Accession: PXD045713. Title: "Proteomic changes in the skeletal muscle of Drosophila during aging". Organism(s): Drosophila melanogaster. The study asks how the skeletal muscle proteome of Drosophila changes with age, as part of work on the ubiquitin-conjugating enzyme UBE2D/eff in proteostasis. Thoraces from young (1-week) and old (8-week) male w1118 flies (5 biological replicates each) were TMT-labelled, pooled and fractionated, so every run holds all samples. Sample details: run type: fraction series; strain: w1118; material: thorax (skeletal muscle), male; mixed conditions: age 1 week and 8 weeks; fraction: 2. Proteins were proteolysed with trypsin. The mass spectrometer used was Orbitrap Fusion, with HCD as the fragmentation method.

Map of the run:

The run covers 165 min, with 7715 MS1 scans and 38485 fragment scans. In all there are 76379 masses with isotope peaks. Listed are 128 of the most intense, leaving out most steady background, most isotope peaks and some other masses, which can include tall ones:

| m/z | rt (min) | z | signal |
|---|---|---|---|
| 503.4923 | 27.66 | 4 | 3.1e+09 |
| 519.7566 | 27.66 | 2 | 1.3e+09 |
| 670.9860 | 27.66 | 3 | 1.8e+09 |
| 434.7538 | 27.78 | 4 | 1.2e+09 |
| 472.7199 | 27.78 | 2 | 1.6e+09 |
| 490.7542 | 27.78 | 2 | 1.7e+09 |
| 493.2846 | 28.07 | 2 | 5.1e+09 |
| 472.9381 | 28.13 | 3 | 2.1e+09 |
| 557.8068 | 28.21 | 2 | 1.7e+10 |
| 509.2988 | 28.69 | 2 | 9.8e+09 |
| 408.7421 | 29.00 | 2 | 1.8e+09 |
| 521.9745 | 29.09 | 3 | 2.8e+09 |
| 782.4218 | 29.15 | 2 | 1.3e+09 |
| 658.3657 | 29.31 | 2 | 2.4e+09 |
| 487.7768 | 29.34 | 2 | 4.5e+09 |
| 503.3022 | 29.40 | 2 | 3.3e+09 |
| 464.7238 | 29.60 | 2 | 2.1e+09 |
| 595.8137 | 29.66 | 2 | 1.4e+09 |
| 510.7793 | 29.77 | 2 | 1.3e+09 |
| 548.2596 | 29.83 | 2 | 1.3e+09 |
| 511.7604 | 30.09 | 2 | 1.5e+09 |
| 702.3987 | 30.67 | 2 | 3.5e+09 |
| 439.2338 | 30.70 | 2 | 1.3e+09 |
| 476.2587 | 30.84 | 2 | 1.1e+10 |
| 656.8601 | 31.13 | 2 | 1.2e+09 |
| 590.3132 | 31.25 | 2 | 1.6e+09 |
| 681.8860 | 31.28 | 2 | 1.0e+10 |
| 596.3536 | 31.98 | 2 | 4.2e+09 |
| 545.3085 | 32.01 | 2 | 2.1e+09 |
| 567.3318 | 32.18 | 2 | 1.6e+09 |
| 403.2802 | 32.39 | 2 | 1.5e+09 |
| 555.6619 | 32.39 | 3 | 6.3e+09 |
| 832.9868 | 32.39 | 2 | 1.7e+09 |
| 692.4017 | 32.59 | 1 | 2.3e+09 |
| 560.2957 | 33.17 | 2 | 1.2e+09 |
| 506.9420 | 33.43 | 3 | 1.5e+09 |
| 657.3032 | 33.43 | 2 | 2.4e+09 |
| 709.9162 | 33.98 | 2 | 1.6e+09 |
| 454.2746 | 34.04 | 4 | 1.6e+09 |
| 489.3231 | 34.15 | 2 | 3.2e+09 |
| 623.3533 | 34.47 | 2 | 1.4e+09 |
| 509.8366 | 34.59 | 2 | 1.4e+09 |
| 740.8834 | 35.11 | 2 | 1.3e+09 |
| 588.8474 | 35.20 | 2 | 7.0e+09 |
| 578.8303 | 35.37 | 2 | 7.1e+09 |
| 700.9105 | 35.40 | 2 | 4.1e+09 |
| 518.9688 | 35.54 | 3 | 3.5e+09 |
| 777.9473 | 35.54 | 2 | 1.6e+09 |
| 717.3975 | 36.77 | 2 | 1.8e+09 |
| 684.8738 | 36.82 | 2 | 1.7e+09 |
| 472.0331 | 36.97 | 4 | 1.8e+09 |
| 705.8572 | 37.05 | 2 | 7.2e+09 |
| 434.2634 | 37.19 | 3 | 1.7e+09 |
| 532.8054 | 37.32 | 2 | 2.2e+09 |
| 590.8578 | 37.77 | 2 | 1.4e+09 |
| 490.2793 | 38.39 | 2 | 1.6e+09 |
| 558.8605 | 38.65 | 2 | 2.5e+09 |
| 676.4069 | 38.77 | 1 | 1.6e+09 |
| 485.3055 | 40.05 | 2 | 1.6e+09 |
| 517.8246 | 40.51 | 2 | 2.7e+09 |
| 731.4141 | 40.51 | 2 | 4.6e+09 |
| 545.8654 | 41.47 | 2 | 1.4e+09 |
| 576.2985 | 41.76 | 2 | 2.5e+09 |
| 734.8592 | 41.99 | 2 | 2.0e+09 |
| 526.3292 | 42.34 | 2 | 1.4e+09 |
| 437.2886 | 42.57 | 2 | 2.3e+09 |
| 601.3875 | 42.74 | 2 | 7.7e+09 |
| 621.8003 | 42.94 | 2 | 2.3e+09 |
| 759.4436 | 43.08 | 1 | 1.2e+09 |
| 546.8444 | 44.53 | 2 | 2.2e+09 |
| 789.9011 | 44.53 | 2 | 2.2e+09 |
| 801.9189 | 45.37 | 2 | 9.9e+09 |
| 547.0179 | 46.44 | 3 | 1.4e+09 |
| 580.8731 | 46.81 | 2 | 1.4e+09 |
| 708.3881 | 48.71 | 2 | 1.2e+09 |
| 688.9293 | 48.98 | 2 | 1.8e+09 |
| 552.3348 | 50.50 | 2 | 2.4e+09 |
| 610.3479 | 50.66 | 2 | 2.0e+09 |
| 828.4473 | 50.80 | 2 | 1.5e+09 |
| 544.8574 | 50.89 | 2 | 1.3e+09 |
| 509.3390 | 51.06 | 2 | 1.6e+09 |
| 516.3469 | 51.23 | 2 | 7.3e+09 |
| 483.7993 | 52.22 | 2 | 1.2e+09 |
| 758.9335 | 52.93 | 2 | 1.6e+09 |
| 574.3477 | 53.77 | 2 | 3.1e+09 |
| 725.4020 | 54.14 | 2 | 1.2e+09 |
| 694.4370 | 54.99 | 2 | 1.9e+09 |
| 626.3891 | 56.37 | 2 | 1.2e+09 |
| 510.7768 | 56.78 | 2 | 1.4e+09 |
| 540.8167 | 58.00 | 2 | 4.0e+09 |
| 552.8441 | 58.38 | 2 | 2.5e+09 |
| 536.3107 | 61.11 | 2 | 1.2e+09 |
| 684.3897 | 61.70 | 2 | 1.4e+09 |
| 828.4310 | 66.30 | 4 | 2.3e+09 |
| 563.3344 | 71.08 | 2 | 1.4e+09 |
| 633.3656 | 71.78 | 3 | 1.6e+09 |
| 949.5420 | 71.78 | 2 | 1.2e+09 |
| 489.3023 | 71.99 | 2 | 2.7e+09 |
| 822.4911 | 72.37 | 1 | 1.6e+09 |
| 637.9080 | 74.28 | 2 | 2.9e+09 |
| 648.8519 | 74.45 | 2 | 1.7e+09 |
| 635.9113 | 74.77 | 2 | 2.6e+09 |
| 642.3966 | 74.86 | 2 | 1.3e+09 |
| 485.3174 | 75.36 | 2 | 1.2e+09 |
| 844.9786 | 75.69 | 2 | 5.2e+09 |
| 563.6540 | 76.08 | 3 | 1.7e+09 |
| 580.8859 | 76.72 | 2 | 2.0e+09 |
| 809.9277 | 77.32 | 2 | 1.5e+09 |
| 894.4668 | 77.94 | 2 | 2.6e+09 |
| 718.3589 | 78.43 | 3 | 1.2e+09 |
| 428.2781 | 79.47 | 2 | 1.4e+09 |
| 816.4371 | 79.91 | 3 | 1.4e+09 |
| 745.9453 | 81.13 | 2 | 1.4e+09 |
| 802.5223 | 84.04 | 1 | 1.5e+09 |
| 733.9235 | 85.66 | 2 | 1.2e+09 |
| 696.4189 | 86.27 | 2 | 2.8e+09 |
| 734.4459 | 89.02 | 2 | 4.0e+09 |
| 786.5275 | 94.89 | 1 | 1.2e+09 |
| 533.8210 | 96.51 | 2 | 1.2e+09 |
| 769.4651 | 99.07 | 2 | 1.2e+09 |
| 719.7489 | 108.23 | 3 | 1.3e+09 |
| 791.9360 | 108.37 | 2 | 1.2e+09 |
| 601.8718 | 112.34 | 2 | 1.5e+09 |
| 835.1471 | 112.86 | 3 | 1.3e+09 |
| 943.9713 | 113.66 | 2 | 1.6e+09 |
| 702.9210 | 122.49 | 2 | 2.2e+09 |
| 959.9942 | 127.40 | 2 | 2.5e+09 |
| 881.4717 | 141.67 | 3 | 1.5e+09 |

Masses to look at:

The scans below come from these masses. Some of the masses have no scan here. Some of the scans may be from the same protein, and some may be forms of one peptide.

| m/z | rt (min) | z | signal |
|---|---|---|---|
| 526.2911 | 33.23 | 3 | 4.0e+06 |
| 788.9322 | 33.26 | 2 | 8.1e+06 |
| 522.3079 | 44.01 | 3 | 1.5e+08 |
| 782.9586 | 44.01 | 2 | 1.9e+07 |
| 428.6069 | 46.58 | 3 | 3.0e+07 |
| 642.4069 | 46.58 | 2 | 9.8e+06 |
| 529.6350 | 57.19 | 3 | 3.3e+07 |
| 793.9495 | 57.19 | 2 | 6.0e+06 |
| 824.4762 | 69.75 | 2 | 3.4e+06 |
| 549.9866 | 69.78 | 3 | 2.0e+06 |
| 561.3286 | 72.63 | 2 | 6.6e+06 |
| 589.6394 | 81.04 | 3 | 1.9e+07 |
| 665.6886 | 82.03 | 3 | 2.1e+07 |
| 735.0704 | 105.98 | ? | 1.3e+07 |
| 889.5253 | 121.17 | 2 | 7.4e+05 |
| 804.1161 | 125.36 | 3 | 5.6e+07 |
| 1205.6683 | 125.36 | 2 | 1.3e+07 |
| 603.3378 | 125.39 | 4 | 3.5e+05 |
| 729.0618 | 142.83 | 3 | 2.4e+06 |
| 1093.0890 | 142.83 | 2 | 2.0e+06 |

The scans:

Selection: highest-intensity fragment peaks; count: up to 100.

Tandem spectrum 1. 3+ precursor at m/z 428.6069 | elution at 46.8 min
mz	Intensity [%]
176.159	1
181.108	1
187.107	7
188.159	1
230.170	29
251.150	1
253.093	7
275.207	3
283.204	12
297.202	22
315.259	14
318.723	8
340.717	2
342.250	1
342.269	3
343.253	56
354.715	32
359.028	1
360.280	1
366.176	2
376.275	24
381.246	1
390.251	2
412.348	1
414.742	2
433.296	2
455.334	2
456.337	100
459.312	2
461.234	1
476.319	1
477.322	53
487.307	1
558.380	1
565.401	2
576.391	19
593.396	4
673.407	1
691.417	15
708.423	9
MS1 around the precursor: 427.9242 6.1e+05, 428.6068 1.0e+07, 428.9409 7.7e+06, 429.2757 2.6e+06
Labelled peaks: 376.275 -> y1 | 477.322 -> y2 | 576.391 -> y3 | 691.417 -> y4 | 414.742 -> y5²⁺ | 343.253 -> b1 | 456.337 -> b2 | 593.396 -> b3 | 297.202 -> b3²⁺ | 708.423 -> b4 | 354.715 -> b4²⁺ | 459.312 -> y2-H2O | 558.380 -> y3-H2O | 673.407 -> y4-H2O | 315.259 -> a1 | 565.401 -> a3 | 251.150 -> int(LH) | 253.093 -> int(HD) | 366.176 -> int(LHD) | 230.170 -> tag ion
Peptide matches: {"[TMT6plex]-LLHDVTK[TMT6plex]": "confident, 99%"}
From: Eukaryotic translation initiation factor 3 subunit M (eIF3m, Q7JVI3)

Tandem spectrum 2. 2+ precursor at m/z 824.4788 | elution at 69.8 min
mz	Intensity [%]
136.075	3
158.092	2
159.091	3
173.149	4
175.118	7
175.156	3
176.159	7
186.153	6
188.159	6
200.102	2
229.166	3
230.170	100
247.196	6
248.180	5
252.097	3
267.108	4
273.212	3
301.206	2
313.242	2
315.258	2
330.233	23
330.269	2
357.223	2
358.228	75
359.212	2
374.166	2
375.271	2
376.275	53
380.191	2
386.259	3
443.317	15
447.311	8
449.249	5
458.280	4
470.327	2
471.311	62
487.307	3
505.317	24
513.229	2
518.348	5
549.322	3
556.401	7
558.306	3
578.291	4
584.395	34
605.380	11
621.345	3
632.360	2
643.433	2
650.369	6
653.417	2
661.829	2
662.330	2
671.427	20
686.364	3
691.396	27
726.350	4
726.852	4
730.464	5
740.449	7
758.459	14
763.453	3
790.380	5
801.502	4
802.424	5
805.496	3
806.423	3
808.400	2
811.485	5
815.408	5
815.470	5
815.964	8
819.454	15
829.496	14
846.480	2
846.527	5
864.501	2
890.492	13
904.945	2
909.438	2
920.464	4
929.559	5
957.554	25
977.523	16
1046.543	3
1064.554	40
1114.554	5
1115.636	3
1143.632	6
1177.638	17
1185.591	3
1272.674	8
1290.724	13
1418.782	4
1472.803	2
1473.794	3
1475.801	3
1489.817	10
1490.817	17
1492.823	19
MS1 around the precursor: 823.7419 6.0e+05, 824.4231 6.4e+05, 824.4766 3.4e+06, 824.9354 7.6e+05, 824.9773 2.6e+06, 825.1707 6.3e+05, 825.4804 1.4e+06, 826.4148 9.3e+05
Labelled peaks: 376.275 -> y1 | 505.317 -> y2 | 691.396 -> y3 | 819.454 -> y4 | 890.492 -> y5 | 977.523 -> y6 | 1064.554 -> y7 | 1177.638 -> y8 | 1290.724 -> y9 | 358.228 -> b1 | 471.311 -> b2 | 584.395 -> b3 | 671.427 -> b4 | 758.459 -> b5 | 829.496 -> b6 | 957.554 -> b7 | 1143.632 -> b8 | 1272.674 -> b9 | 487.307 -> y2-H2O | 802.424 -> y4-NH3 | 1046.543 -> y7-H2O | 653.417 -> b4-H2O | 740.449 -> b5-H2O | 811.485 -> b6-H2O | 330.233 -> a1 | 443.317 -> a2 | 556.401 -> a3 | 643.433 -> a4 | 730.464 -> a5 | 801.502 -> a6 | 929.559 -> a7 | 1115.636 -> a8 | 815.470 -> precursor-H2O²⁺ | 815.964 -> precursor-NH3²⁺ | 200.102 -> int(AQ) | 374.166 -> int(SSAQ) | 159.091 -> immonium W | 230.170 -> tag ion
Peptide matches: {"[TMT6plex]-QLISSAQWEK[TMT6plex]": "confident, 99%"}
From: Inhibitor of nuclear factor kappa-B kinase subunit beta (IKKbeta, Q9VEZ5)

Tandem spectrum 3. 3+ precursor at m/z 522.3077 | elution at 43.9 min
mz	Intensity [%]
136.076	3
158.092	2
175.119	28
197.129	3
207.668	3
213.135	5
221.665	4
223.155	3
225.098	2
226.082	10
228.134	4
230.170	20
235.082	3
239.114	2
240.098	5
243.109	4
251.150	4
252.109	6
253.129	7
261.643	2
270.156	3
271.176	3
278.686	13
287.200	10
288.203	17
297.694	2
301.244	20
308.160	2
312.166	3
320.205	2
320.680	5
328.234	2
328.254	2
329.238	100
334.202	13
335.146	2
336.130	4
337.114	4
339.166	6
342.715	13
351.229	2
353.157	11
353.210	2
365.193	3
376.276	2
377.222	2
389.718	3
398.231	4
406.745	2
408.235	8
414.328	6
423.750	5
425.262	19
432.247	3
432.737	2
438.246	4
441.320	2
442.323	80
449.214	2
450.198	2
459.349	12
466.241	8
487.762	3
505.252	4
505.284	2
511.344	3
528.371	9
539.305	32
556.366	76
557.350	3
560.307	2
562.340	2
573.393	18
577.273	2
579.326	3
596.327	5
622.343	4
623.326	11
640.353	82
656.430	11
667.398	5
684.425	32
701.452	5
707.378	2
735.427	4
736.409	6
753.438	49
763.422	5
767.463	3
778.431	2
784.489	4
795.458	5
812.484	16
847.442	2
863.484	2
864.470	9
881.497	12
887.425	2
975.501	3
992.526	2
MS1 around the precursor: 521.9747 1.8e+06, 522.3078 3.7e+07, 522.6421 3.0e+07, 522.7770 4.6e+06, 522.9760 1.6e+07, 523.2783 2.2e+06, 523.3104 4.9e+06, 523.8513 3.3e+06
Labelled peaks: 175.119 -> y1 | 288.203 -> y2 | 425.262 -> y3 | 213.135 -> y3²⁺ | 539.305 -> y4 | 270.156 -> y4²⁺ | 640.353 -> y5 | 320.680 -> y5²⁺ | 753.438 -> y6 | 377.222 -> y6²⁺ | 881.497 -> y7 | 505.284 -> y8²⁺ | 329.238 -> b1 | 442.323 -> b2 | 556.366 -> b3 | 684.425 -> b4 | 812.484 -> b5 | 158.092 -> y1-NH3 | 271.176 -> y2-NH3 | 408.235 -> y3-NH3 | 261.643 -> y4-NH3²⁺ | 622.343 -> y5-H2O | 623.326 -> y5-NH3 | 312.166 -> y5-NH3²⁺ | 735.427 -> y6-H2O | 736.409 -> y6-NH3 | 863.484 -> y7-H2O | 864.470 -> y7-NH3 | 432.247 -> y7-H2O²⁺ | 432.737 -> y7-NH3²⁺ | 992.526 -> y8-NH3 | 667.398 -> b4-NH3 | 795.458 -> b5-NH3 | 301.244 -> a1 | 414.328 -> a2 | 528.371 -> a3 | 656.430 -> a4 | 784.489 -> a5 | 223.155 -> int(HI-CO) | 228.134 -> int(LN) | 243.109 -> int(NQ) | 251.150 -> int(HI) | 252.109 -> int(NH) | 335.146 -> int(TNH-H2O) | 353.157 -> int(TNH) | 365.193 -> int(NHI) | 466.241 -> int(LTNH) | 230.170 -> tag ion
Peptide matches: {"[TMT6plex]-VLNQQLTNHIR": "confident, 99%"}
From: Dynamin (shi, P27619)

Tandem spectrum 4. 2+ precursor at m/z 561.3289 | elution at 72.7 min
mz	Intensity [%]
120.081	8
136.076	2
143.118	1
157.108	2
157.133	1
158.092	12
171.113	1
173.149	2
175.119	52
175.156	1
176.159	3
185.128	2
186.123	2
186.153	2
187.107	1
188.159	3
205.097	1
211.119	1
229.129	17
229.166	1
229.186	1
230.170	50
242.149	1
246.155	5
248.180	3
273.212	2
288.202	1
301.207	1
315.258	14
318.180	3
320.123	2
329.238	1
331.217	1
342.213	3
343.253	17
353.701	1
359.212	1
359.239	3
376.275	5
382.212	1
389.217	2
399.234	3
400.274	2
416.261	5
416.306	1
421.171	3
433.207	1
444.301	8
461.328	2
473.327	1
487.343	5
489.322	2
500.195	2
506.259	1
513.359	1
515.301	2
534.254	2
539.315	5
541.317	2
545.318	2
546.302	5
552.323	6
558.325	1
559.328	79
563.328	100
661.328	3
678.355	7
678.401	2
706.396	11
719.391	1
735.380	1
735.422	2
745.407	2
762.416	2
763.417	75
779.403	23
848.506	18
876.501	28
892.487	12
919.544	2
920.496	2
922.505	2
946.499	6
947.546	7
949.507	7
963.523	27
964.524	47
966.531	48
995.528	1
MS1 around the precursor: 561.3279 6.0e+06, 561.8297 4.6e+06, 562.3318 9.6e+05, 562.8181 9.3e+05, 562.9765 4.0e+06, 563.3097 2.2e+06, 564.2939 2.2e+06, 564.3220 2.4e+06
Labelled peaks: 175.119 -> y1 | 246.155 -> y2 | 359.239 -> y3 | 416.261 -> y4 | 563.328 -> y5 | 678.355 -> y6 | 779.403 -> y7 | 343.253 -> b1 | 444.301 -> b2 | 559.328 -> b3 | 706.396 -> b4 | 763.417 -> b5 | 876.501 -> b6 | 947.546 -> b7 | 157.108 -> y1-H2O | 158.092 -> y1-NH3 | 229.129 -> y2-NH3 | 342.213 -> y3-NH3 | 399.234 -> y4-NH3 | 546.302 -> y5-NH3 | 661.328 -> y6-NH3 | 541.317 -> b3-H2O | 745.407 -> b5-H2O | 315.258 -> a1 | 416.306 -> a2 | 678.401 -> a4 | 735.422 -> a5 | 848.506 -> a6 | 919.544 -> a7 | 552.323 -> precursor-H2O²⁺ | 143.118 -> int(GL-CO) | 157.133 -> int(LA-CO) | 171.113 -> int(GL) | 185.128 -> int(LA) | 205.097 -> int(FG) | 242.149 -> int(GLA) | 318.180 -> int(FGL) | 320.123 -> int(DFG) | 389.217 -> int(FGLA) | 421.171 -> int(TDFG) | 433.207 -> int(DFGL) | 120.081 -> immonium F | 230.170 -> tag ion
Peptide matches: {"[TMT6plex]-LTDFGLAR": "likely, 80%", "[TMT6plex]-ITDFGLAR": "unlikely, 20%"}
From: Inhibitor of nuclear factor kappa-B kinase subunit beta (IKKbeta, Q9VEZ5) (or a close relative)

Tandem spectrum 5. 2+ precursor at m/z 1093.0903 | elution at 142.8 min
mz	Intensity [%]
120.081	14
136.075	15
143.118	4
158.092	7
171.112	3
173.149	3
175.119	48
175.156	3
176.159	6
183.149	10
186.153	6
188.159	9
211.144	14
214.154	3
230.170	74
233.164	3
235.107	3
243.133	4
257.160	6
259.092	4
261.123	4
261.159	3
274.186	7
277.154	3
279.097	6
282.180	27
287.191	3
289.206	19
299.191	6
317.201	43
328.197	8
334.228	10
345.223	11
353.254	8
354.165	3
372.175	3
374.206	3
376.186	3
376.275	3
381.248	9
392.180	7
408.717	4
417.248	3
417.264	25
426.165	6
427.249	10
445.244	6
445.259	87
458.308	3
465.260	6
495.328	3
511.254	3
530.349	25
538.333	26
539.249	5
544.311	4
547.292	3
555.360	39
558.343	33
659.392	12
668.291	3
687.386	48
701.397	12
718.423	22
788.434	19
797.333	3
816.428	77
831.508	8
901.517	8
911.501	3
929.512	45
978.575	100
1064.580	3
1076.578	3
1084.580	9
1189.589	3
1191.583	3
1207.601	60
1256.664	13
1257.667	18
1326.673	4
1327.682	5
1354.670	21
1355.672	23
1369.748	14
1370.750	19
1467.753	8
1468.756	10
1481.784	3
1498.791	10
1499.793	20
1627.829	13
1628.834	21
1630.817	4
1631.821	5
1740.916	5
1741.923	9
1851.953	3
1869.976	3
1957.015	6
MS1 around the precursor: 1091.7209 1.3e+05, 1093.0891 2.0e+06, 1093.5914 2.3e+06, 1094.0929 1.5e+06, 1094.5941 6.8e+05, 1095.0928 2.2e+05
Labelled peaks: 175.119 -> y1 | 274.186 -> y2 | 345.223 -> y3 | 458.308 -> y4 | 555.360 -> y5 | 718.423 -> y6 | 831.508 -> y7 | 978.575 -> y8 | 1256.664 -> y10 | 1369.748 -> y11 | 1498.791 -> y12 | 1627.829 -> y13 | 1740.916 -> y14 | 317.201 -> b1 | 445.259 -> b2 | 558.343 -> b3 | 687.386 -> b4 | 816.428 -> b5 | 929.512 -> b6 | 1207.601 -> b8 | 1354.670 -> b9 | 1467.753 -> b10 | 1630.817 -> b11 | 158.092 -> y1-NH3 | 257.160 -> y2-NH3 | 328.197 -> y3-NH3 | 538.333 -> y5-NH3 | 701.397 -> y6-NH3 | 1076.578 -> y9-NH3 | 1851.953 -> y15-NH3 | 427.249 -> b2-H2O | 911.501 -> b6-H2O | 1189.589 -> b8-H2O | 289.206 -> a1 | 417.264 -> a2 | 530.349 -> a3 | 659.392 -> a4 | 788.434 -> a5 | 901.517 -> a6 | 1326.673 -> a9 | 1084.580 -> precursor-NH3²⁺ | 143.118 -> int(AV-CO) | 171.112 -> int(AV) | 183.149 -> int(PL-CO) | 211.144 -> int(PL) | 233.164 -> int(FI-CO) | 243.133 -> int(IE) | 259.092 -> int(EE) | 261.123 -> int(YP) | 261.159 -> int(FI) | 277.154 -> int(LY) | 279.097 -> int(YD) | 282.180 -> int(PLA) | 354.165 -> int(IEE-H2O) | 372.175 -> int(IEE) | 374.206 -> int(IYP) | 376.186 -> int(DFI) | 381.248 -> int(PLAV) | 392.180 -> int(LYD) | 426.165 -> int(YDF) | 445.244 -> int(YPLA) | 539.249 -> int(LYDF) | 120.081 -> immonium F | 136.075 -> immonium Y | 230.170 -> tag ion | 1257.667 -> y10 iso1 | 1327.682 -> a9 iso1 | 1355.672 -> b9 iso1 | 1370.750 -> y11 iso1 | 1468.756 -> b10 iso1 | 1628.834 -> y13 iso1 | 1631.821 -> b11 iso1 | 1741.923 -> y14 iso1
Peptide matches: {"[TMT6plex]-SQIEELYDFIYPLAVR": "confident, 99%"}
From: Inositol-1-monophosphatase (cg17026, Q9VUW1)

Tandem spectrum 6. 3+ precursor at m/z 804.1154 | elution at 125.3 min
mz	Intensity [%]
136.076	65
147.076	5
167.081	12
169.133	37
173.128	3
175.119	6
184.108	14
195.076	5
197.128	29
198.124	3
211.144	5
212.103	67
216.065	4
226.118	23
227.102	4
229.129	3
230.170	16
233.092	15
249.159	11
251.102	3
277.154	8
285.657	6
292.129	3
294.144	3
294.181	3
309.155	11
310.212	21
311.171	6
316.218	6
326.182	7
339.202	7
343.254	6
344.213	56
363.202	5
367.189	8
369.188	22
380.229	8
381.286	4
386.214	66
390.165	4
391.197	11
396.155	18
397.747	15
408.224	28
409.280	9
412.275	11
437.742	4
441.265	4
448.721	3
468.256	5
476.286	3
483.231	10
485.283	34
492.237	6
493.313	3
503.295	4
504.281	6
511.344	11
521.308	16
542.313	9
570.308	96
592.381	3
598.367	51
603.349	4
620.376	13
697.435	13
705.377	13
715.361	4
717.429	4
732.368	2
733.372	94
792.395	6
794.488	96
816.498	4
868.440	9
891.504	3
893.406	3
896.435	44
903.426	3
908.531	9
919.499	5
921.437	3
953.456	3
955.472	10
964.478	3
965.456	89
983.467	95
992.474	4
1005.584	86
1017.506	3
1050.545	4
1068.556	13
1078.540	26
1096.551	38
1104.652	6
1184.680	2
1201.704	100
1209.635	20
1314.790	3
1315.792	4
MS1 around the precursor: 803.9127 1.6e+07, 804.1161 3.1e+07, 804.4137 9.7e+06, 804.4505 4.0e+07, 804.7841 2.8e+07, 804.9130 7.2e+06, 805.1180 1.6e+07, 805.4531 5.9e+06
Labelled peaks: 175.119 -> y1 | 386.214 -> y4 | 485.283 -> y5 | 598.367 -> y6 | 697.435 -> y7 | 794.488 -> y8 | 397.747 -> y8²⁺ | 908.531 -> y9 | 1005.584 -> y10 | 503.295 -> y10²⁺ | 1104.652 -> y11 | 1201.704 -> y12 | 1314.790 -> y13 | 344.213 -> b1 | 441.265 -> b2 | 570.308 -> b3 | 733.372 -> b4 | 896.435 -> b5 | 983.467 -> b6 | 1096.551 -> b7 | 1209.635 -> b8 | 369.188 -> y4-NH3 | 468.256 -> y5-NH3 | 891.504 -> y9-NH3 | 1184.680 -> y12-NH3 | 715.361 -> b4-H2O | 965.456 -> b6-H2O | 1078.540 -> b7-H2O | 316.218 -> a1 | 542.313 -> a3 | 705.377 -> a4 | 868.440 -> a5 | 955.472 -> a6 | 1068.556 -> a7 | 169.133 -> int(PV-CO) | 184.108 -> int(PN-CO) | 197.128 -> int(PV) | 211.144 -> int(IP) | 212.103 -> int(PN) | 227.102 -> int(PE) | 233.092 -> int(YS-H2O) | 251.102 -> int(YS) | 294.181 -> int(PVP) | 309.155 -> int(PNP) | 310.212 -> int(IPV) | 311.171 -> int(VPN) | 390.165 -> int(PEY) | 408.224 -> int(PVPN) | 409.280 -> int(PVIV) | 521.308 -> int(PNPVI) | 620.376 -> int(PNPVIV) | 136.076 -> immonium Y | 230.170 -> tag ion | 1315.792 -> y13 iso1
Peptide matches: {"[TMT6plex]-NPEYYSIIPVPNPVIVPGGR": "confident, 99%"}
From: Trehalase (Treh, Q9W2M2)

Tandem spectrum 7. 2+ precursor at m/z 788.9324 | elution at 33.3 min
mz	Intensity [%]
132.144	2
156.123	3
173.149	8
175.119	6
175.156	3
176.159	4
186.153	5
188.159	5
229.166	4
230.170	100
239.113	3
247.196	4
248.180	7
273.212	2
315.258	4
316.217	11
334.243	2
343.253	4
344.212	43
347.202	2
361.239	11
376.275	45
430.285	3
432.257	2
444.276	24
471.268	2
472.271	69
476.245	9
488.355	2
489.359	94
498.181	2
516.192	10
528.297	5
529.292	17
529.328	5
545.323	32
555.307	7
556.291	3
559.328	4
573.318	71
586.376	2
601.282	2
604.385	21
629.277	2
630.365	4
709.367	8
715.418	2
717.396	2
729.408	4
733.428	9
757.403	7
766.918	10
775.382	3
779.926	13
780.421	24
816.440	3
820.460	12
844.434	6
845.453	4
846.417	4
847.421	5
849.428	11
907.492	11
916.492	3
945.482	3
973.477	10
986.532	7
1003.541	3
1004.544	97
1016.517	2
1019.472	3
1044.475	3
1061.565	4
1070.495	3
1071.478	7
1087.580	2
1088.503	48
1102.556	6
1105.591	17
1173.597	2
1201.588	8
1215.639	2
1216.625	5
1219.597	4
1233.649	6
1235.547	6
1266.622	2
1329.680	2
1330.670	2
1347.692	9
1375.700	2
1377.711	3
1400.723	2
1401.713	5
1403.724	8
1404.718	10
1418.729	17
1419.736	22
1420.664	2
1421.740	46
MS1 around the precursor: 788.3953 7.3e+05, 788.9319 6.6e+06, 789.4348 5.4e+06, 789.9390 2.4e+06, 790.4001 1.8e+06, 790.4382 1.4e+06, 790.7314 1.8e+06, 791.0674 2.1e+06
Labelled peaks: 376.275 -> y1 | 489.359 -> y2 | 604.385 -> y3 | 733.428 -> y4 | 820.460 -> y5 | 907.492 -> y6 | 1004.544 -> y7 | 1105.591 -> y8 | 1233.649 -> y9 | 344.212 -> b1 | 472.271 -> b2 | 573.318 -> b3 | 757.403 -> b5 | 844.434 -> b6 | 973.477 -> b7 | 1088.503 -> b8 | 1201.588 -> b9 | 586.376 -> y3-H2O | 715.418 -> y4-H2O | 986.532 -> y7-H2O | 1087.580 -> y8-H2O | 1215.639 -> y9-H2O | 1216.625 -> y9-NH3 | 555.307 -> b3-H2O | 556.291 -> b3-NH3 | 1070.495 -> b8-H2O | 1071.478 -> b8-NH3 | 316.217 -> a1 | 444.276 -> a2 | 545.323 -> a3 | 729.408 -> a5 | 816.440 -> a6 | 945.482 -> a7 | 1173.597 -> a9 | 779.926 -> precursor-H2O²⁺ | 780.421 -> precursor-NH3²⁺ | 516.192 -> int(PSSED) | 629.277 -> int(PSSEDL) | 230.170 -> tag ion
Peptide matches: {"[TMT6plex]-NQTPSSEDLK[TMT6plex]": "confident, 99%"}
From: Trehalase (Treh, Q9W2M2)

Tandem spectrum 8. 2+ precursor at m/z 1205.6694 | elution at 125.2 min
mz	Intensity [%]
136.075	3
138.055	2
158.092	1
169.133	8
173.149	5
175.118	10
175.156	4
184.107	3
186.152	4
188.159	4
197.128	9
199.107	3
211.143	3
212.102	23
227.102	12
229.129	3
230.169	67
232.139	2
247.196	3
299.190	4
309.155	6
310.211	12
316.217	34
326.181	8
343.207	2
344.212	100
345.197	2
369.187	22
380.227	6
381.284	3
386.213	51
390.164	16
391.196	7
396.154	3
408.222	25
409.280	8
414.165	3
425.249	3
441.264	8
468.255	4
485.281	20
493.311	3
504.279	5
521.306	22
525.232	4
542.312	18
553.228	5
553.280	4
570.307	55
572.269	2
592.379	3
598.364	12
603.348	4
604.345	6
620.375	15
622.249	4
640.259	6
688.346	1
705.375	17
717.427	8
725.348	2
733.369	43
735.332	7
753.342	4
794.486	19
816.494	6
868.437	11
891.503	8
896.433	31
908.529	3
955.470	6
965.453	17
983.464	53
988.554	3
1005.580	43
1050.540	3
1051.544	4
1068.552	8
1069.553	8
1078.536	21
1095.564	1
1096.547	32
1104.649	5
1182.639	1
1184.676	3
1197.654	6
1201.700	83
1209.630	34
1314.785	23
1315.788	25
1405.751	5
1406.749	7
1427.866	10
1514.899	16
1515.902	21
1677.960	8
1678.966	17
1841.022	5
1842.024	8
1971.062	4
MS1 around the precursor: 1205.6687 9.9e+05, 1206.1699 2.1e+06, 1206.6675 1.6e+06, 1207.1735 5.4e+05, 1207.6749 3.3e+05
Same neutral mass as scan 6, at another charge and at about the same time. The peaks in common include that scan's y5, y6, y8, y9, y10, y11, y12 and y13.
Labelled peaks: 175.118 -> y1 | 232.139 -> y2 | 386.213 -> y4 | 485.281 -> y5 | 598.364 -> y6 | 794.486 -> y8 | 908.529 -> y9 | 1005.580 -> y10 | 1104.649 -> y11 | 1201.700 -> y12 | 1314.785 -> y13 | 1427.866 -> y14 | 1514.899 -> y15 | 1677.960 -> y16 | 1841.022 -> y17 | 344.212 -> b1 | 441.264 -> b2 | 570.307 -> b3 | 733.369 -> b4 | 896.433 -> b5 | 983.464 -> b6 | 1096.547 -> b7 | 1209.630 -> b8 | 1405.751 -> b10 | 158.092 -> y1-NH3 | 369.187 -> y4-NH3 | 468.255 -> y5-NH3 | 891.503 -> y9-NH3 | 988.554 -> y10-NH3 | 1184.676 -> y12-NH3 | 553.280 -> b3-NH3 | 965.453 -> b6-H2O | 1078.536 -> b7-H2O | 316.217 -> a1 | 542.312 -> a3 | 705.375 -> a4 | 868.437 -> a5 | 955.470 -> a6 | 1068.552 -> a7 | 169.133 -> int(PV-CO) | 184.107 -> int(PN-CO) | 197.128 -> int(PV) | 199.107 -> int(PE-CO) | 211.143 -> int(IP) | 212.102 -> int(PN) | 227.102 -> int(PE) | 309.155 -> int(PNP) | 310.211 -> int(IPV) | 390.164 -> int(PEY) | 396.154 -> int(YYS-H2O) | 408.222 -> int(PVPN) | 409.280 -> int(PVIV) | 414.165 -> int(YYS) | 521.306 -> int(PNPVI) | 553.228 -> int(PEYY) | 604.345 -> int(PVPNPV) | 620.375 -> int(PNPVIV) | 640.259 -> int(PEYYS) | 753.342 -> int(PEYYSI) | 136.075 -> immonium Y | 230.169 -> tag ion | 1069.553 -> a7 iso1 | 1315.788 -> y13 iso1 | 1406.749 -> b10 iso1 | 1515.902 -> y15 iso1 | 1842.024 -> y17 iso1
Peptide matches: {"[TMT6plex]-NPEYYSIIPVPNPVIVPGGR": "confident, 99%"}
From: Trehalase (Treh, Q9W2M2)

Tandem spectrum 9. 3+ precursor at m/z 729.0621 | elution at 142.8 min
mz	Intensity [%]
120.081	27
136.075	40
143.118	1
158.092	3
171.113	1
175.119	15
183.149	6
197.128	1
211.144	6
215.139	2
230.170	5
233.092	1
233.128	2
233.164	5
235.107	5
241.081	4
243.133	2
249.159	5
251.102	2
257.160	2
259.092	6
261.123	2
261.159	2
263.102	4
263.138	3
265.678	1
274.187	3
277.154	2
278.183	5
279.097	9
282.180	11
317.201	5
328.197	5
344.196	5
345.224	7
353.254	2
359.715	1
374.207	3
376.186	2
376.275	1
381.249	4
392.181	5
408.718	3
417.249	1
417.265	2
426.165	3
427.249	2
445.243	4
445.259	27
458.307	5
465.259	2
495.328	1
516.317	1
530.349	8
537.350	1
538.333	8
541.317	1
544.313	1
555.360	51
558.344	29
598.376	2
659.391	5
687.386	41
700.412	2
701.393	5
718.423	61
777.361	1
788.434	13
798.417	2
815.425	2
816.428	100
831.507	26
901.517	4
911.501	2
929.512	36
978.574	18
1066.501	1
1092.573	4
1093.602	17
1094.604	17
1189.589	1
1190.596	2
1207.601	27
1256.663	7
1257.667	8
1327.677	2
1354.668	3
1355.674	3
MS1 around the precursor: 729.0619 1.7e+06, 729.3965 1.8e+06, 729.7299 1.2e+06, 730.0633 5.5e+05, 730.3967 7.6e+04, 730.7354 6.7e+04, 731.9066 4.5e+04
The same neutral mass as scan 5, at another charge and at about the same time. The peaks in common include that scan's y2, y3, y4, y5, y6, y7, y8 and y10.
Labelled peaks: 175.119 -> y1 | 274.187 -> y2 | 345.224 -> y3 | 458.307 -> y4 | 555.360 -> y5 | 278.183 -> y5²⁺ | 718.423 -> y6 | 359.715 -> y6²⁺ | 831.507 -> y7 | 978.574 -> y8 | 1093.602 -> y9 | 1256.663 -> y10 | 317.201 -> b1 | 445.259 -> b2 | 558.344 -> b3 | 687.386 -> b4 | 816.428 -> b5 | 929.512 -> b6 | 1092.573 -> b7 | 1207.601 -> b8 | 1354.668 -> b9 | 158.092 -> y1-NH3 | 257.160 -> y2-NH3 | 328.197 -> y3-NH3 | 538.333 -> y5-NH3 | 701.393 -> y6-NH3 | 427.249 -> b2-H2O | 541.317 -> b3-NH3 | 798.417 -> b5-H2O | 911.501 -> b6-H2O | 1189.589 -> b8-H2O | 417.265 -> a2 | 530.349 -> a3 | 659.391 -> a4 | 788.434 -> a5 | 901.517 -> a6 | 143.118 -> int(AV-CO) | 171.113 -> int(AV) | 183.149 -> int(PL-CO) | 211.144 -> int(PL) | 215.139 -> int(IE-CO) | 233.128 -> int(YP-CO) | 233.164 -> int(FI-CO) | 235.107 -> int(DF-CO) | 241.081 -> int(EE-H2O) | 243.133 -> int(IE) | 249.159 -> int(LY-CO) | 251.102 -> int(YD-CO) | 259.092 -> int(EE) | 261.123 -> int(YP) | 261.159 -> int(FI) | 263.102 -> int(DF) | 277.154 -> int(LY) | 279.097 -> int(YD) | 282.180 -> int(PLA) | 374.207 -> int(IYP) | 376.186 -> int(DFI) | 381.249 -> int(PLAV) | 392.181 -> int(LYD) | 426.165 -> int(YDF) | 445.243 -> int(YPLA) | 120.081 -> immonium F | 136.075 -> immonium Y | 230.170 -> tag ion | 1094.604 -> y9 iso1 | 1190.596 -> b8-H2O iso1 | 1257.667 -> y10 iso1 | 1355.674 -> b9 iso1
Peptide matches: {"[TMT6plex]-SQIEELYDFIYPLAVR": "confident, 99%"}
From: Inositol-1-monophosphatase (cg17026, Q9VUW1)

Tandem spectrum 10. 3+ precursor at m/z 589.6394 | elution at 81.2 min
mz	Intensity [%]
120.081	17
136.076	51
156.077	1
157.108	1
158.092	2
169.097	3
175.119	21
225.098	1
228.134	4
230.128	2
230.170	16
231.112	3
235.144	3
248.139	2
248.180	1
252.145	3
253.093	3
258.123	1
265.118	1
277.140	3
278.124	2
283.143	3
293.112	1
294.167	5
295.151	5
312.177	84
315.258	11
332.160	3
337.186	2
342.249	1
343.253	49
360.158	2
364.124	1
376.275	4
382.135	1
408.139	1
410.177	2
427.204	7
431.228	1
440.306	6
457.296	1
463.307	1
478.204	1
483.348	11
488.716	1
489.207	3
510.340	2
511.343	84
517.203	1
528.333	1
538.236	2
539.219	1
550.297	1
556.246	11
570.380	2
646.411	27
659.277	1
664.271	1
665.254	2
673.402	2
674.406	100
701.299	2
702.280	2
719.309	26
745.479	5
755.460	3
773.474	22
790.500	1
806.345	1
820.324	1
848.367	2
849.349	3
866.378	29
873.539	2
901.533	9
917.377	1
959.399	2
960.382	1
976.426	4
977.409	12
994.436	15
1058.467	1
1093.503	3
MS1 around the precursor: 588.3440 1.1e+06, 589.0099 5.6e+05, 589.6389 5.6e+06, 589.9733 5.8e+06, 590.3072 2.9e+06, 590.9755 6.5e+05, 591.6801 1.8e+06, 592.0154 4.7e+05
Labelled peaks: 175.119 -> y1 | 312.177 -> y2 | 427.204 -> y3 | 556.246 -> y4 | 719.309 -> y5 | 360.158 -> y5²⁺ | 866.378 -> y6 | 994.436 -> y7 | 1093.503 -> y8 | 343.253 -> b1 | 440.306 -> b2 | 511.343 -> b3 | 674.406 -> b4 | 773.474 -> b5 | 901.533 -> b6 | 157.108 -> y1-H2O | 158.092 -> y1-NH3 | 294.167 -> y2-H2O | 295.151 -> y2-NH3 | 410.177 -> y3-NH3 | 538.236 -> y4-H2O | 539.219 -> y4-NH3 | 701.299 -> y5-H2O | 702.280 -> y5-NH3 | 848.367 -> y6-H2O | 849.349 -> y6-NH3 | 976.426 -> y7-H2O | 977.409 -> y7-NH3 | 488.716 -> y7-H2O²⁺ | 489.207 -> y7-NH3²⁺ | 755.460 -> b5-H2O | 315.258 -> a1 | 483.348 -> a3 | 646.411 -> a4 | 745.479 -> a5 | 873.539 -> a6 | 169.097 -> int(PA) | 225.098 -> int(DH-CO) | 228.134 -> int(VQ) | 253.093 -> int(DH) | 265.118 -> int(YE-CO) | 293.112 -> int(YE) | 332.160 -> int(PAY) | 364.124 -> int(EDH-H2O) | 382.135 -> int(EDH) | 408.139 -> int(YED) | 431.228 -> int(PAYV) | 120.081 -> immonium F | 136.076 -> immonium Y | 230.170 -> tag ion
Peptide matches: {"[TMT6plex]-LPAYVQFYEDHR": "confident, 99%"}
From: Eukaryotic translation initiation factor 3 subunit M (eIF3m, Q7JVI3)

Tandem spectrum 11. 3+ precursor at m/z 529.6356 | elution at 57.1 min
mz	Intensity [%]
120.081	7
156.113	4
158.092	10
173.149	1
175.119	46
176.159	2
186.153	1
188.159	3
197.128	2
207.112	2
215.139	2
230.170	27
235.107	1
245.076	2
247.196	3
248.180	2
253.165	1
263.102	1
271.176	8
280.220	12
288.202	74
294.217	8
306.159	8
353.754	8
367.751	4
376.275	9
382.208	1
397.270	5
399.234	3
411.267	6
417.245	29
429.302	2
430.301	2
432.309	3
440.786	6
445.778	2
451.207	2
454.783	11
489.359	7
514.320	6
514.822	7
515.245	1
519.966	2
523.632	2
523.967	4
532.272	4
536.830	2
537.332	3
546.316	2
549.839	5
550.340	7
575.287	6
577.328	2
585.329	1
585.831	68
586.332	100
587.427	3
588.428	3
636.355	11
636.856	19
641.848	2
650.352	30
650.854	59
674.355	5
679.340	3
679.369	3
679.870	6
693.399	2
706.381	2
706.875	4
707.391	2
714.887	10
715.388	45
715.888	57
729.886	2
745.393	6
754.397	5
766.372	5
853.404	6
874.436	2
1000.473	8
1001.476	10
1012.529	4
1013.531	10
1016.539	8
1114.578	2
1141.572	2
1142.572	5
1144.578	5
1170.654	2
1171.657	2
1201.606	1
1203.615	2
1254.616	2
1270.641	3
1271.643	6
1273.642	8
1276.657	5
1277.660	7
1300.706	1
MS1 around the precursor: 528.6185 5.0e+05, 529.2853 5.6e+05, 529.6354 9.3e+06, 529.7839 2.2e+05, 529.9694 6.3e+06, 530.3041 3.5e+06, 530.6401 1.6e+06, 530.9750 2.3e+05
Labelled peaks: 175.119 -> y1 | 288.202 -> y2 | 417.245 -> y3 | 532.272 -> y4 | 679.340 -> y5 | 766.372 -> y6 | 853.404 -> y7 | 1000.473 -> y8 | 587.427 -> b1 | 294.217 -> b1²⁺ | 367.751 -> b2²⁺ | 411.267 -> b3²⁺ | 454.783 -> b4²⁺ | 1170.654 -> b6 | 585.831 -> b6²⁺ | 650.352 -> b7²⁺ | 158.092 -> y1-NH3 | 271.176 -> y2-NH3 | 399.234 -> y3-H2O | 515.245 -> y4-NH3 | 445.778 -> b4-H2O²⁺ | 523.632 -> precursor-H2O³⁺ | 120.081 -> immonium F | 230.170 -> tag ion | 1171.657 -> b6 iso1
Peptide matches: {"[TMT6plex]-K[TMT6plex]FSSFDEIR": "confident, 99%"}
From: Dynamin (shi, P27619)

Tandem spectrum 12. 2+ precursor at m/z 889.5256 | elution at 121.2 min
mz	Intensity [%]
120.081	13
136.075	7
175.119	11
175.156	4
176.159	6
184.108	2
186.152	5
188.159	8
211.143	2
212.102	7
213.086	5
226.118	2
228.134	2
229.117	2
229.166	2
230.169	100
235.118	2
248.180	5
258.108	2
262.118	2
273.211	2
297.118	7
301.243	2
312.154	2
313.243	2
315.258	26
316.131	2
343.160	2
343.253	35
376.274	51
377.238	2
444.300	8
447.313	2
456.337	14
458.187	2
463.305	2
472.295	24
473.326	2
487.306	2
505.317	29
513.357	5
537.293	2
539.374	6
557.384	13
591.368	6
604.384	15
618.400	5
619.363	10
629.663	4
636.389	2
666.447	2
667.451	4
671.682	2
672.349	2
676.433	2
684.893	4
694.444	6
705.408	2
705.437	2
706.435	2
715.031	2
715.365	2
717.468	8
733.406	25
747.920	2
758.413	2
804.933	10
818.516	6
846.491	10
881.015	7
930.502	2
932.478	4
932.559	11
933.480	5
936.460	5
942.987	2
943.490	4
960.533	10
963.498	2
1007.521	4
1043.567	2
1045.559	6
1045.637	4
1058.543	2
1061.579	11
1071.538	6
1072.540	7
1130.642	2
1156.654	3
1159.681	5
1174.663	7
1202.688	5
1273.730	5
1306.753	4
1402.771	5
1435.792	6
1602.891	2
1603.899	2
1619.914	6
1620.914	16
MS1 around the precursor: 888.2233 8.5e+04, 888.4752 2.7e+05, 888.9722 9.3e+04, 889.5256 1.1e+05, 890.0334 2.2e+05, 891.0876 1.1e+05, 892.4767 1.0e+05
Labelled peaks: 376.274 -> y1 | 505.317 -> y2 | 604.384 -> y3 | 717.468 -> y4 | 818.516 -> y5 | 932.559 -> y6 | 1045.637 -> y7 | 1159.681 -> y8 | 1306.753 -> y9 | 1435.792 -> y10 | 343.253 -> b1 | 472.295 -> b2 | 619.363 -> b3 | 733.406 -> b4 | 846.491 -> b5 | 960.533 -> b6 | 1061.579 -> b7 | 1174.663 -> b8 | 1273.730 -> b9 | 1402.771 -> b10 | 487.306 -> y2-H2O | 1043.567 -> b7-H2O | 1156.654 -> b8-H2O | 315.258 -> a1 | 444.300 -> a2 | 591.368 -> a3 | 705.408 -> a4 | 881.015 -> precursor-NH3²⁺ | 228.134 -> int(NL) | 229.117 -> int(VE) | 262.118 -> int(FN) | 120.081 -> immonium F | 230.169 -> tag ion
Peptide matches: {"[TMT6plex]-IEFNLNTLVEK[TMT6plex]": "confident, 99%"}
From: Vitellogenin-2 (Yp2, P02844)

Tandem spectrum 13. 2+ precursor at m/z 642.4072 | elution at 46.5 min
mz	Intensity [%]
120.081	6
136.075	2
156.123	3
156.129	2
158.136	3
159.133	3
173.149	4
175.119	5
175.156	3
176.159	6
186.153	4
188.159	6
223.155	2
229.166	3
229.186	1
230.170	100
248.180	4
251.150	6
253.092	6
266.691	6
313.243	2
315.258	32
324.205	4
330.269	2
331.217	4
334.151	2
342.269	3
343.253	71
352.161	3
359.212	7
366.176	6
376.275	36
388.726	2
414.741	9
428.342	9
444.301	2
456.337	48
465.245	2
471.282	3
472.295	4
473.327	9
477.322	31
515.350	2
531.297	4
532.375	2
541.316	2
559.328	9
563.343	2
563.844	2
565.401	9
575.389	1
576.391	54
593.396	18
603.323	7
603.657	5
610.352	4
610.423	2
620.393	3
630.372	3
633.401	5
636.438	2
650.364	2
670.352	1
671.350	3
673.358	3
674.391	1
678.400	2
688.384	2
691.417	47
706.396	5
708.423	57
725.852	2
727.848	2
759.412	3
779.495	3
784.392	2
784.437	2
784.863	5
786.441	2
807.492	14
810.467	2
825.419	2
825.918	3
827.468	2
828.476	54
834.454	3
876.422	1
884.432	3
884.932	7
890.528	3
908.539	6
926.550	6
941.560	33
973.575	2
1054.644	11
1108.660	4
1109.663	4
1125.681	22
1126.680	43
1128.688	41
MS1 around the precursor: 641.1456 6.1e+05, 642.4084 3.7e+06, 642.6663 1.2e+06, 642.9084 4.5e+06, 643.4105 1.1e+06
Same neutral mass as scan 1, at another charge and at about the same time. The peaks in common include scan 1's b2, b3, b4, y1, y2, y3, y4 and y5²⁺.
Labelled peaks: 376.275 -> y1 | 477.322 -> y2 | 576.391 -> y3 | 691.417 -> y4 | 828.476 -> y5 | 414.741 -> y5²⁺ | 941.560 -> y6 | 471.282 -> y6²⁺ | 343.253 -> b1 | 456.337 -> b2 | 593.396 -> b3 | 708.423 -> b4 | 807.492 -> b5 | 908.539 -> b6 | 674.391 -> y4-NH3 | 810.467 -> y5-H2O | 575.389 -> b3-H2O | 890.528 -> b6-H2O | 315.258 -> a1 | 428.342 -> a2 | 565.401 -> a3 | 779.495 -> a5 | 633.401 -> precursor-H2O²⁺ | 223.155 -> int(LH-CO) | 251.150 -> int(LH) | 253.092 -> int(HD) | 352.161 -> int(HDV) | 366.176 -> int(LHD) | 465.245 -> int(LHDV) | 230.170 -> tag ion
Peptide matches: {"[TMT6plex]-LLHDVTK[TMT6plex]": "confident, 99%"}
From: Eukaryotic translation initiation factor 3 subunit M (eIF3m, Q7JVI3)

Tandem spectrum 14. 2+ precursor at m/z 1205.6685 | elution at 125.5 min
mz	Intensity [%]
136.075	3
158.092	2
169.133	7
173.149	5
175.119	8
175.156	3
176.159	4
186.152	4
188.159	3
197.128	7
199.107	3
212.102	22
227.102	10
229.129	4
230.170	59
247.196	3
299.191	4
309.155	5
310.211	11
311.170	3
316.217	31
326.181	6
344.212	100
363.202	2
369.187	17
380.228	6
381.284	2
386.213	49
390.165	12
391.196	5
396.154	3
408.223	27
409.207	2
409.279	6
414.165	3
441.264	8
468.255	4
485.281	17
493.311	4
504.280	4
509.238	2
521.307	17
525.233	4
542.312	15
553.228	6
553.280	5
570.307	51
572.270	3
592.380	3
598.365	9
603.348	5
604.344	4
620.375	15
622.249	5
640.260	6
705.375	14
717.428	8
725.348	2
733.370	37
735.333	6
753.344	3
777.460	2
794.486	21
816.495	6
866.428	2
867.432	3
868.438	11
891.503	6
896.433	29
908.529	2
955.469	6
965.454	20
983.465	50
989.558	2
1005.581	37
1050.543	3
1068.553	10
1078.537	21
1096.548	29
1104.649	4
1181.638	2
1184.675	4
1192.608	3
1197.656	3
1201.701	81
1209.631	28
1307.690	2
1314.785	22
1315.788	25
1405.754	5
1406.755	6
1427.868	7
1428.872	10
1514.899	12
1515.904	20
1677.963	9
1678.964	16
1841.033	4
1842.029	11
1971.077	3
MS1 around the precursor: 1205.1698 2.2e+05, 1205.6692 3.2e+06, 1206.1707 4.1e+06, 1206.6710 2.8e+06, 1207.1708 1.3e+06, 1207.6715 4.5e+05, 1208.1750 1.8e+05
The same precursor as scan 8 and at about the same time. Recurring here: that scan's y10, y11, y12, y13, y14, y15, y16 and y17.
Labelled peaks: 175.119 -> y1 | 386.213 -> y4 | 485.281 -> y5 | 598.365 -> y6 | 794.486 -> y8 | 908.529 -> y9 | 1005.581 -> y10 | 1104.649 -> y11 | 1201.701 -> y12 | 1314.785 -> y13 | 1427.868 -> y14 | 1514.899 -> y15 | 1677.963 -> y16 | 1841.033 -> y17 | 344.212 -> b1 | 441.264 -> b2 | 570.307 -> b3 | 733.370 -> b4 | 896.433 -> b5 | 983.465 -> b6 | 1096.548 -> b7 | 1209.631 -> b8 | 1405.754 -> b10 | 158.092 -> y1-NH3 | 369.187 -> y4-NH3 | 468.255 -> y5-NH3 | 777.460 -> y8-NH3 | 891.503 -> y9-NH3 | 1184.675 -> y12-NH3 | 553.280 -> b3-NH3 | 965.454 -> b6-H2O | 1078.537 -> b7-H2O | 1192.608 -> b8-NH3 | 316.217 -> a1 | 542.312 -> a3 | 705.375 -> a4 | 868.438 -> a5 | 955.469 -> a6 | 1068.553 -> a7 | 1181.638 -> a8 | 169.133 -> int(PV-CO) | 197.128 -> int(PV) | 199.107 -> int(PE-CO) | 212.102 -> int(PN) | 227.102 -> int(PE) | 309.155 -> int(PNP) | 310.211 -> int(IPV) | 311.170 -> int(VPN) | 390.165 -> int(PEY) | 396.154 -> int(YYS-H2O) | 408.223 -> int(PVPN) | 409.279 -> int(PVIV) | 414.165 -> int(YYS) | 521.307 -> int(PNPVI) | 553.228 -> int(PEYY) | 604.344 -> int(PVPNPV) | 620.375 -> int(PNPVIV) | 640.260 -> int(PEYYS) | 753.344 -> int(PEYYSI) | 136.075 -> immonium Y | 230.170 -> tag ion | 1315.788 -> y13 iso1 | 1406.755 -> b10 iso1 | 1428.872 -> y14 iso1 | 1515.904 -> y15 iso1 | 1678.964 -> y16 iso1
Peptide matches: {"[TMT6plex]-NPEYYSIIPVPNPVIVPGGR": "confident, 99%"}
From: Trehalase (Treh, Q9W2M2)

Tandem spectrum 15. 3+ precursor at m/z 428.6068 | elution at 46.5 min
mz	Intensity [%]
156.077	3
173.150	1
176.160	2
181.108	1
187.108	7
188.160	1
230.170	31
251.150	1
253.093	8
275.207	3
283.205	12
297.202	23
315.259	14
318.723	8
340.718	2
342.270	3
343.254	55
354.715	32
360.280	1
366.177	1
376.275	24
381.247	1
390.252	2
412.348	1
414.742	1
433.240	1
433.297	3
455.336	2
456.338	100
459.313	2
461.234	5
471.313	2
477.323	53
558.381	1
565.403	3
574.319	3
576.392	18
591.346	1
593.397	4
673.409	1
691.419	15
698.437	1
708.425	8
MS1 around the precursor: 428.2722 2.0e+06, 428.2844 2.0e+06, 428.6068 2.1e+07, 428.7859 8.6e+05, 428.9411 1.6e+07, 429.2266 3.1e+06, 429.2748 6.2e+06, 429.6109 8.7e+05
The same precursor as scan 1 and at about the same time. The peaks in common include scan 1's b3²⁺, b4, b4²⁺, y1, y2, y3, y4 and y5²⁺.
Labelled peaks: 376.275 -> y1 | 477.323 -> y2 | 576.392 -> y3 | 691.419 -> y4 | 414.742 -> y5²⁺ | 343.254 -> b1 | 456.338 -> b2 | 593.397 -> b3 | 297.202 -> b3²⁺ | 708.425 -> b4 | 354.715 -> b4²⁺ | 459.313 -> y2-H2O | 558.381 -> y3-H2O | 673.409 -> y4-H2O | 315.259 -> a1 | 565.403 -> a3 | 251.150 -> int(LH) | 253.093 -> int(HD) | 366.177 -> int(LHD) | 230.170 -> tag ion
Peptide matches: {"[TMT6plex]-LLHDVTK[TMT6plex]": "confident, 99%"}
From: Eukaryotic translation initiation factor 3 subunit M (eIF3m, Q7JVI3)

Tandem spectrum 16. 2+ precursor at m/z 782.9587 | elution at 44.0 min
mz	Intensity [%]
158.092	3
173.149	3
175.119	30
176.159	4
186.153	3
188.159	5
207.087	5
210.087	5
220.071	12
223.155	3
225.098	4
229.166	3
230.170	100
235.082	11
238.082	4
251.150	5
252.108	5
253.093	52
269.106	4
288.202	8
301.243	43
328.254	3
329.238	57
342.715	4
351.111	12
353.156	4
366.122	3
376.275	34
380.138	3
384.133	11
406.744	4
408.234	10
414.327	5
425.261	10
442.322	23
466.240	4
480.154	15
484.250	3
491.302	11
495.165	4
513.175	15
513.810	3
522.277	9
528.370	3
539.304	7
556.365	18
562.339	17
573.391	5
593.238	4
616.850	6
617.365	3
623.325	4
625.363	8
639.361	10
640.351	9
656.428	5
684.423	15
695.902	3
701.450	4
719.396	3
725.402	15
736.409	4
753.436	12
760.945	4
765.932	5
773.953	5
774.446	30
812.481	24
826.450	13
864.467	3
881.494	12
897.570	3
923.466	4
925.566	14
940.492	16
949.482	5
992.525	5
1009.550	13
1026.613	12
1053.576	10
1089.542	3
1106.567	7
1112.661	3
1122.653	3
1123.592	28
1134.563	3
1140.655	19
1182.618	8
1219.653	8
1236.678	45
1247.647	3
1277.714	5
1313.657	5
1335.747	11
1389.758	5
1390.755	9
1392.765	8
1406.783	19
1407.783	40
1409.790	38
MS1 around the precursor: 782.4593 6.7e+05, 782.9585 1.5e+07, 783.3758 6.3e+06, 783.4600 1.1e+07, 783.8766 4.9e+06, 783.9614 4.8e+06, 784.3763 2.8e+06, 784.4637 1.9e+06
Same neutral mass as scan 3, in a different charge state and at about the same time. The peaks in common include that scan's b5, y1, y2, y3, y4, y5, y6 and y7.
Labelled peaks: 175.119 -> y1 | 288.202 -> y2 | 425.261 -> y3 | 539.304 -> y4 | 640.351 -> y5 | 753.436 -> y6 | 881.494 -> y7 | 1009.550 -> y8 | 1123.592 -> y9 | 1236.678 -> y10 | 329.238 -> b1 | 442.322 -> b2 | 556.365 -> b3 | 684.423 -> b4 | 812.481 -> b5 | 925.566 -> b6 | 1026.613 -> b7 | 1140.655 -> b8 | 1277.714 -> b9 | 639.361 -> b9²⁺ | 695.902 -> b10²⁺ | 158.092 -> y1-NH3 | 408.234 -> y3-NH3 | 522.277 -> y4-NH3 | 623.325 -> y5-NH3 | 736.409 -> y6-NH3 | 864.467 -> y7-NH3 | 992.525 -> y8-NH3 | 1106.567 -> y9-NH3 | 1219.653 -> y10-NH3 | 1122.653 -> b8-H2O | 301.243 -> a1 | 414.327 -> a2 | 528.370 -> a3 | 656.428 -> a4 | 897.570 -> a6 | 1112.661 -> a8 | 773.953 -> precursor-H2O²⁺ | 774.446 -> precursor-NH3²⁺ | 223.155 -> int(HI-CO) | 251.150 -> int(HI) | 252.108 -> int(NH) | 353.156 -> int(TNH) | 466.240 -> int(LTNH) | 484.250 -> int(LNQQ) | 230.170 -> tag ion
Peptide matches: {"[TMT6plex]-VLNQQLTNHIR": "confident, 99%"}
From: Dynamin (shi, P27619)

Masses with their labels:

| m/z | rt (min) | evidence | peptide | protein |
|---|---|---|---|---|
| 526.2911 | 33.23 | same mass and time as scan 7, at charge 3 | [TMT6plex]-NQTPSSEDLK[TMT6plex] | Treh |
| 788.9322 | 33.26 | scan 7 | [TMT6plex]-NQTPSSEDLK[TMT6plex] | Treh |
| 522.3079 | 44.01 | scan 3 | [TMT6plex]-VLNQQLTNHIR | shi |
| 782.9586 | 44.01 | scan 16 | [TMT6plex]-VLNQQLTNHIR | shi |
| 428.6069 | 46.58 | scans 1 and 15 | [TMT6plex]-LLHDVTK[TMT6plex] | eIF3m |
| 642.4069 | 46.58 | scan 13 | [TMT6plex]-LLHDVTK[TMT6plex] | eIF3m |
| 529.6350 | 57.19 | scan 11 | [TMT6plex]-K[TMT6plex]FSSFDEIR | shi |
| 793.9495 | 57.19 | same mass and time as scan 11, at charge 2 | [TMT6plex]-K[TMT6plex]FSSFDEIR | shi |
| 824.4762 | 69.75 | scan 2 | [TMT6plex]-QLISSAQWEK[TMT6plex] | IKKbeta |
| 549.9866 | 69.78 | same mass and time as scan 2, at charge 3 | [TMT6plex]-QLISSAQWEK[TMT6plex] | IKKbeta |
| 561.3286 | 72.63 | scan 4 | [TMT6plex]-LTDFGLAR (I or L uncertain) | IKKbeta (or a close relative) |
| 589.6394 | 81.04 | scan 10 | [TMT6plex]-LPAYVQFYEDHR | eIF3m |
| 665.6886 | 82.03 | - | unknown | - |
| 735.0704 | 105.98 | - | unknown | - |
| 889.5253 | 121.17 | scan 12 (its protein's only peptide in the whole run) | [TMT6plex]-IEFNLNTLVEK[TMT6plex] | Yp2 (rests on one peptide) |
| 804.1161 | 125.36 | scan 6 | [TMT6plex]-NPEYYSIIPVPNPVIVPGGR | Treh |
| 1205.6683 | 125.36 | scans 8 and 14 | [TMT6plex]-NPEYYSIIPVPNPVIVPGGR | Treh |
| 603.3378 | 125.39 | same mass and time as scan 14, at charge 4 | [TMT6plex]-NPEYYSIIPVPNPVIVPGGR | Treh |
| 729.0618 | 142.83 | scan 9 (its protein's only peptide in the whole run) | [TMT6plex]-SQIEELYDFIYPLAVR | Inositol-1-monophosphatase (Q9VUW1) (rests on one peptide) |
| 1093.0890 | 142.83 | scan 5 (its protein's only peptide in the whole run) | [TMT6plex]-SQIEELYDFIYPLAVR | Inositol-1-monophosphatase (Q9VUW1) (rests on one peptide) |

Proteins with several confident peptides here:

- Scans 1, 10, 13 and 15: 2 peptides of Eukaryotic translation initiation factor 3 subunit M (eIF3m, Q7JVI3). These scans cover residues 169-175 and 250-261 of its 387 residues.
- Scans 2 and 4: 2 peptides of Inhibitor of nuclear factor kappa-B kinase subunit beta (IKKbeta, Q9VEZ5). These scans cover residues 204-211 and 552-561 of its 751 residues. 1 of the peptides could also come from a close relative.
- Scans 3, 11 and 16: 2 peptides of Dynamin (shi, P27619). These scans cover residues 85-93 and 275-285 of its 877 residues.
- Scans 6, 7, 8 and 14: 2 peptides of Trehalase (Treh, Q9W2M2). These scans cover residues 103-112 and 174-193 of its 596 residues.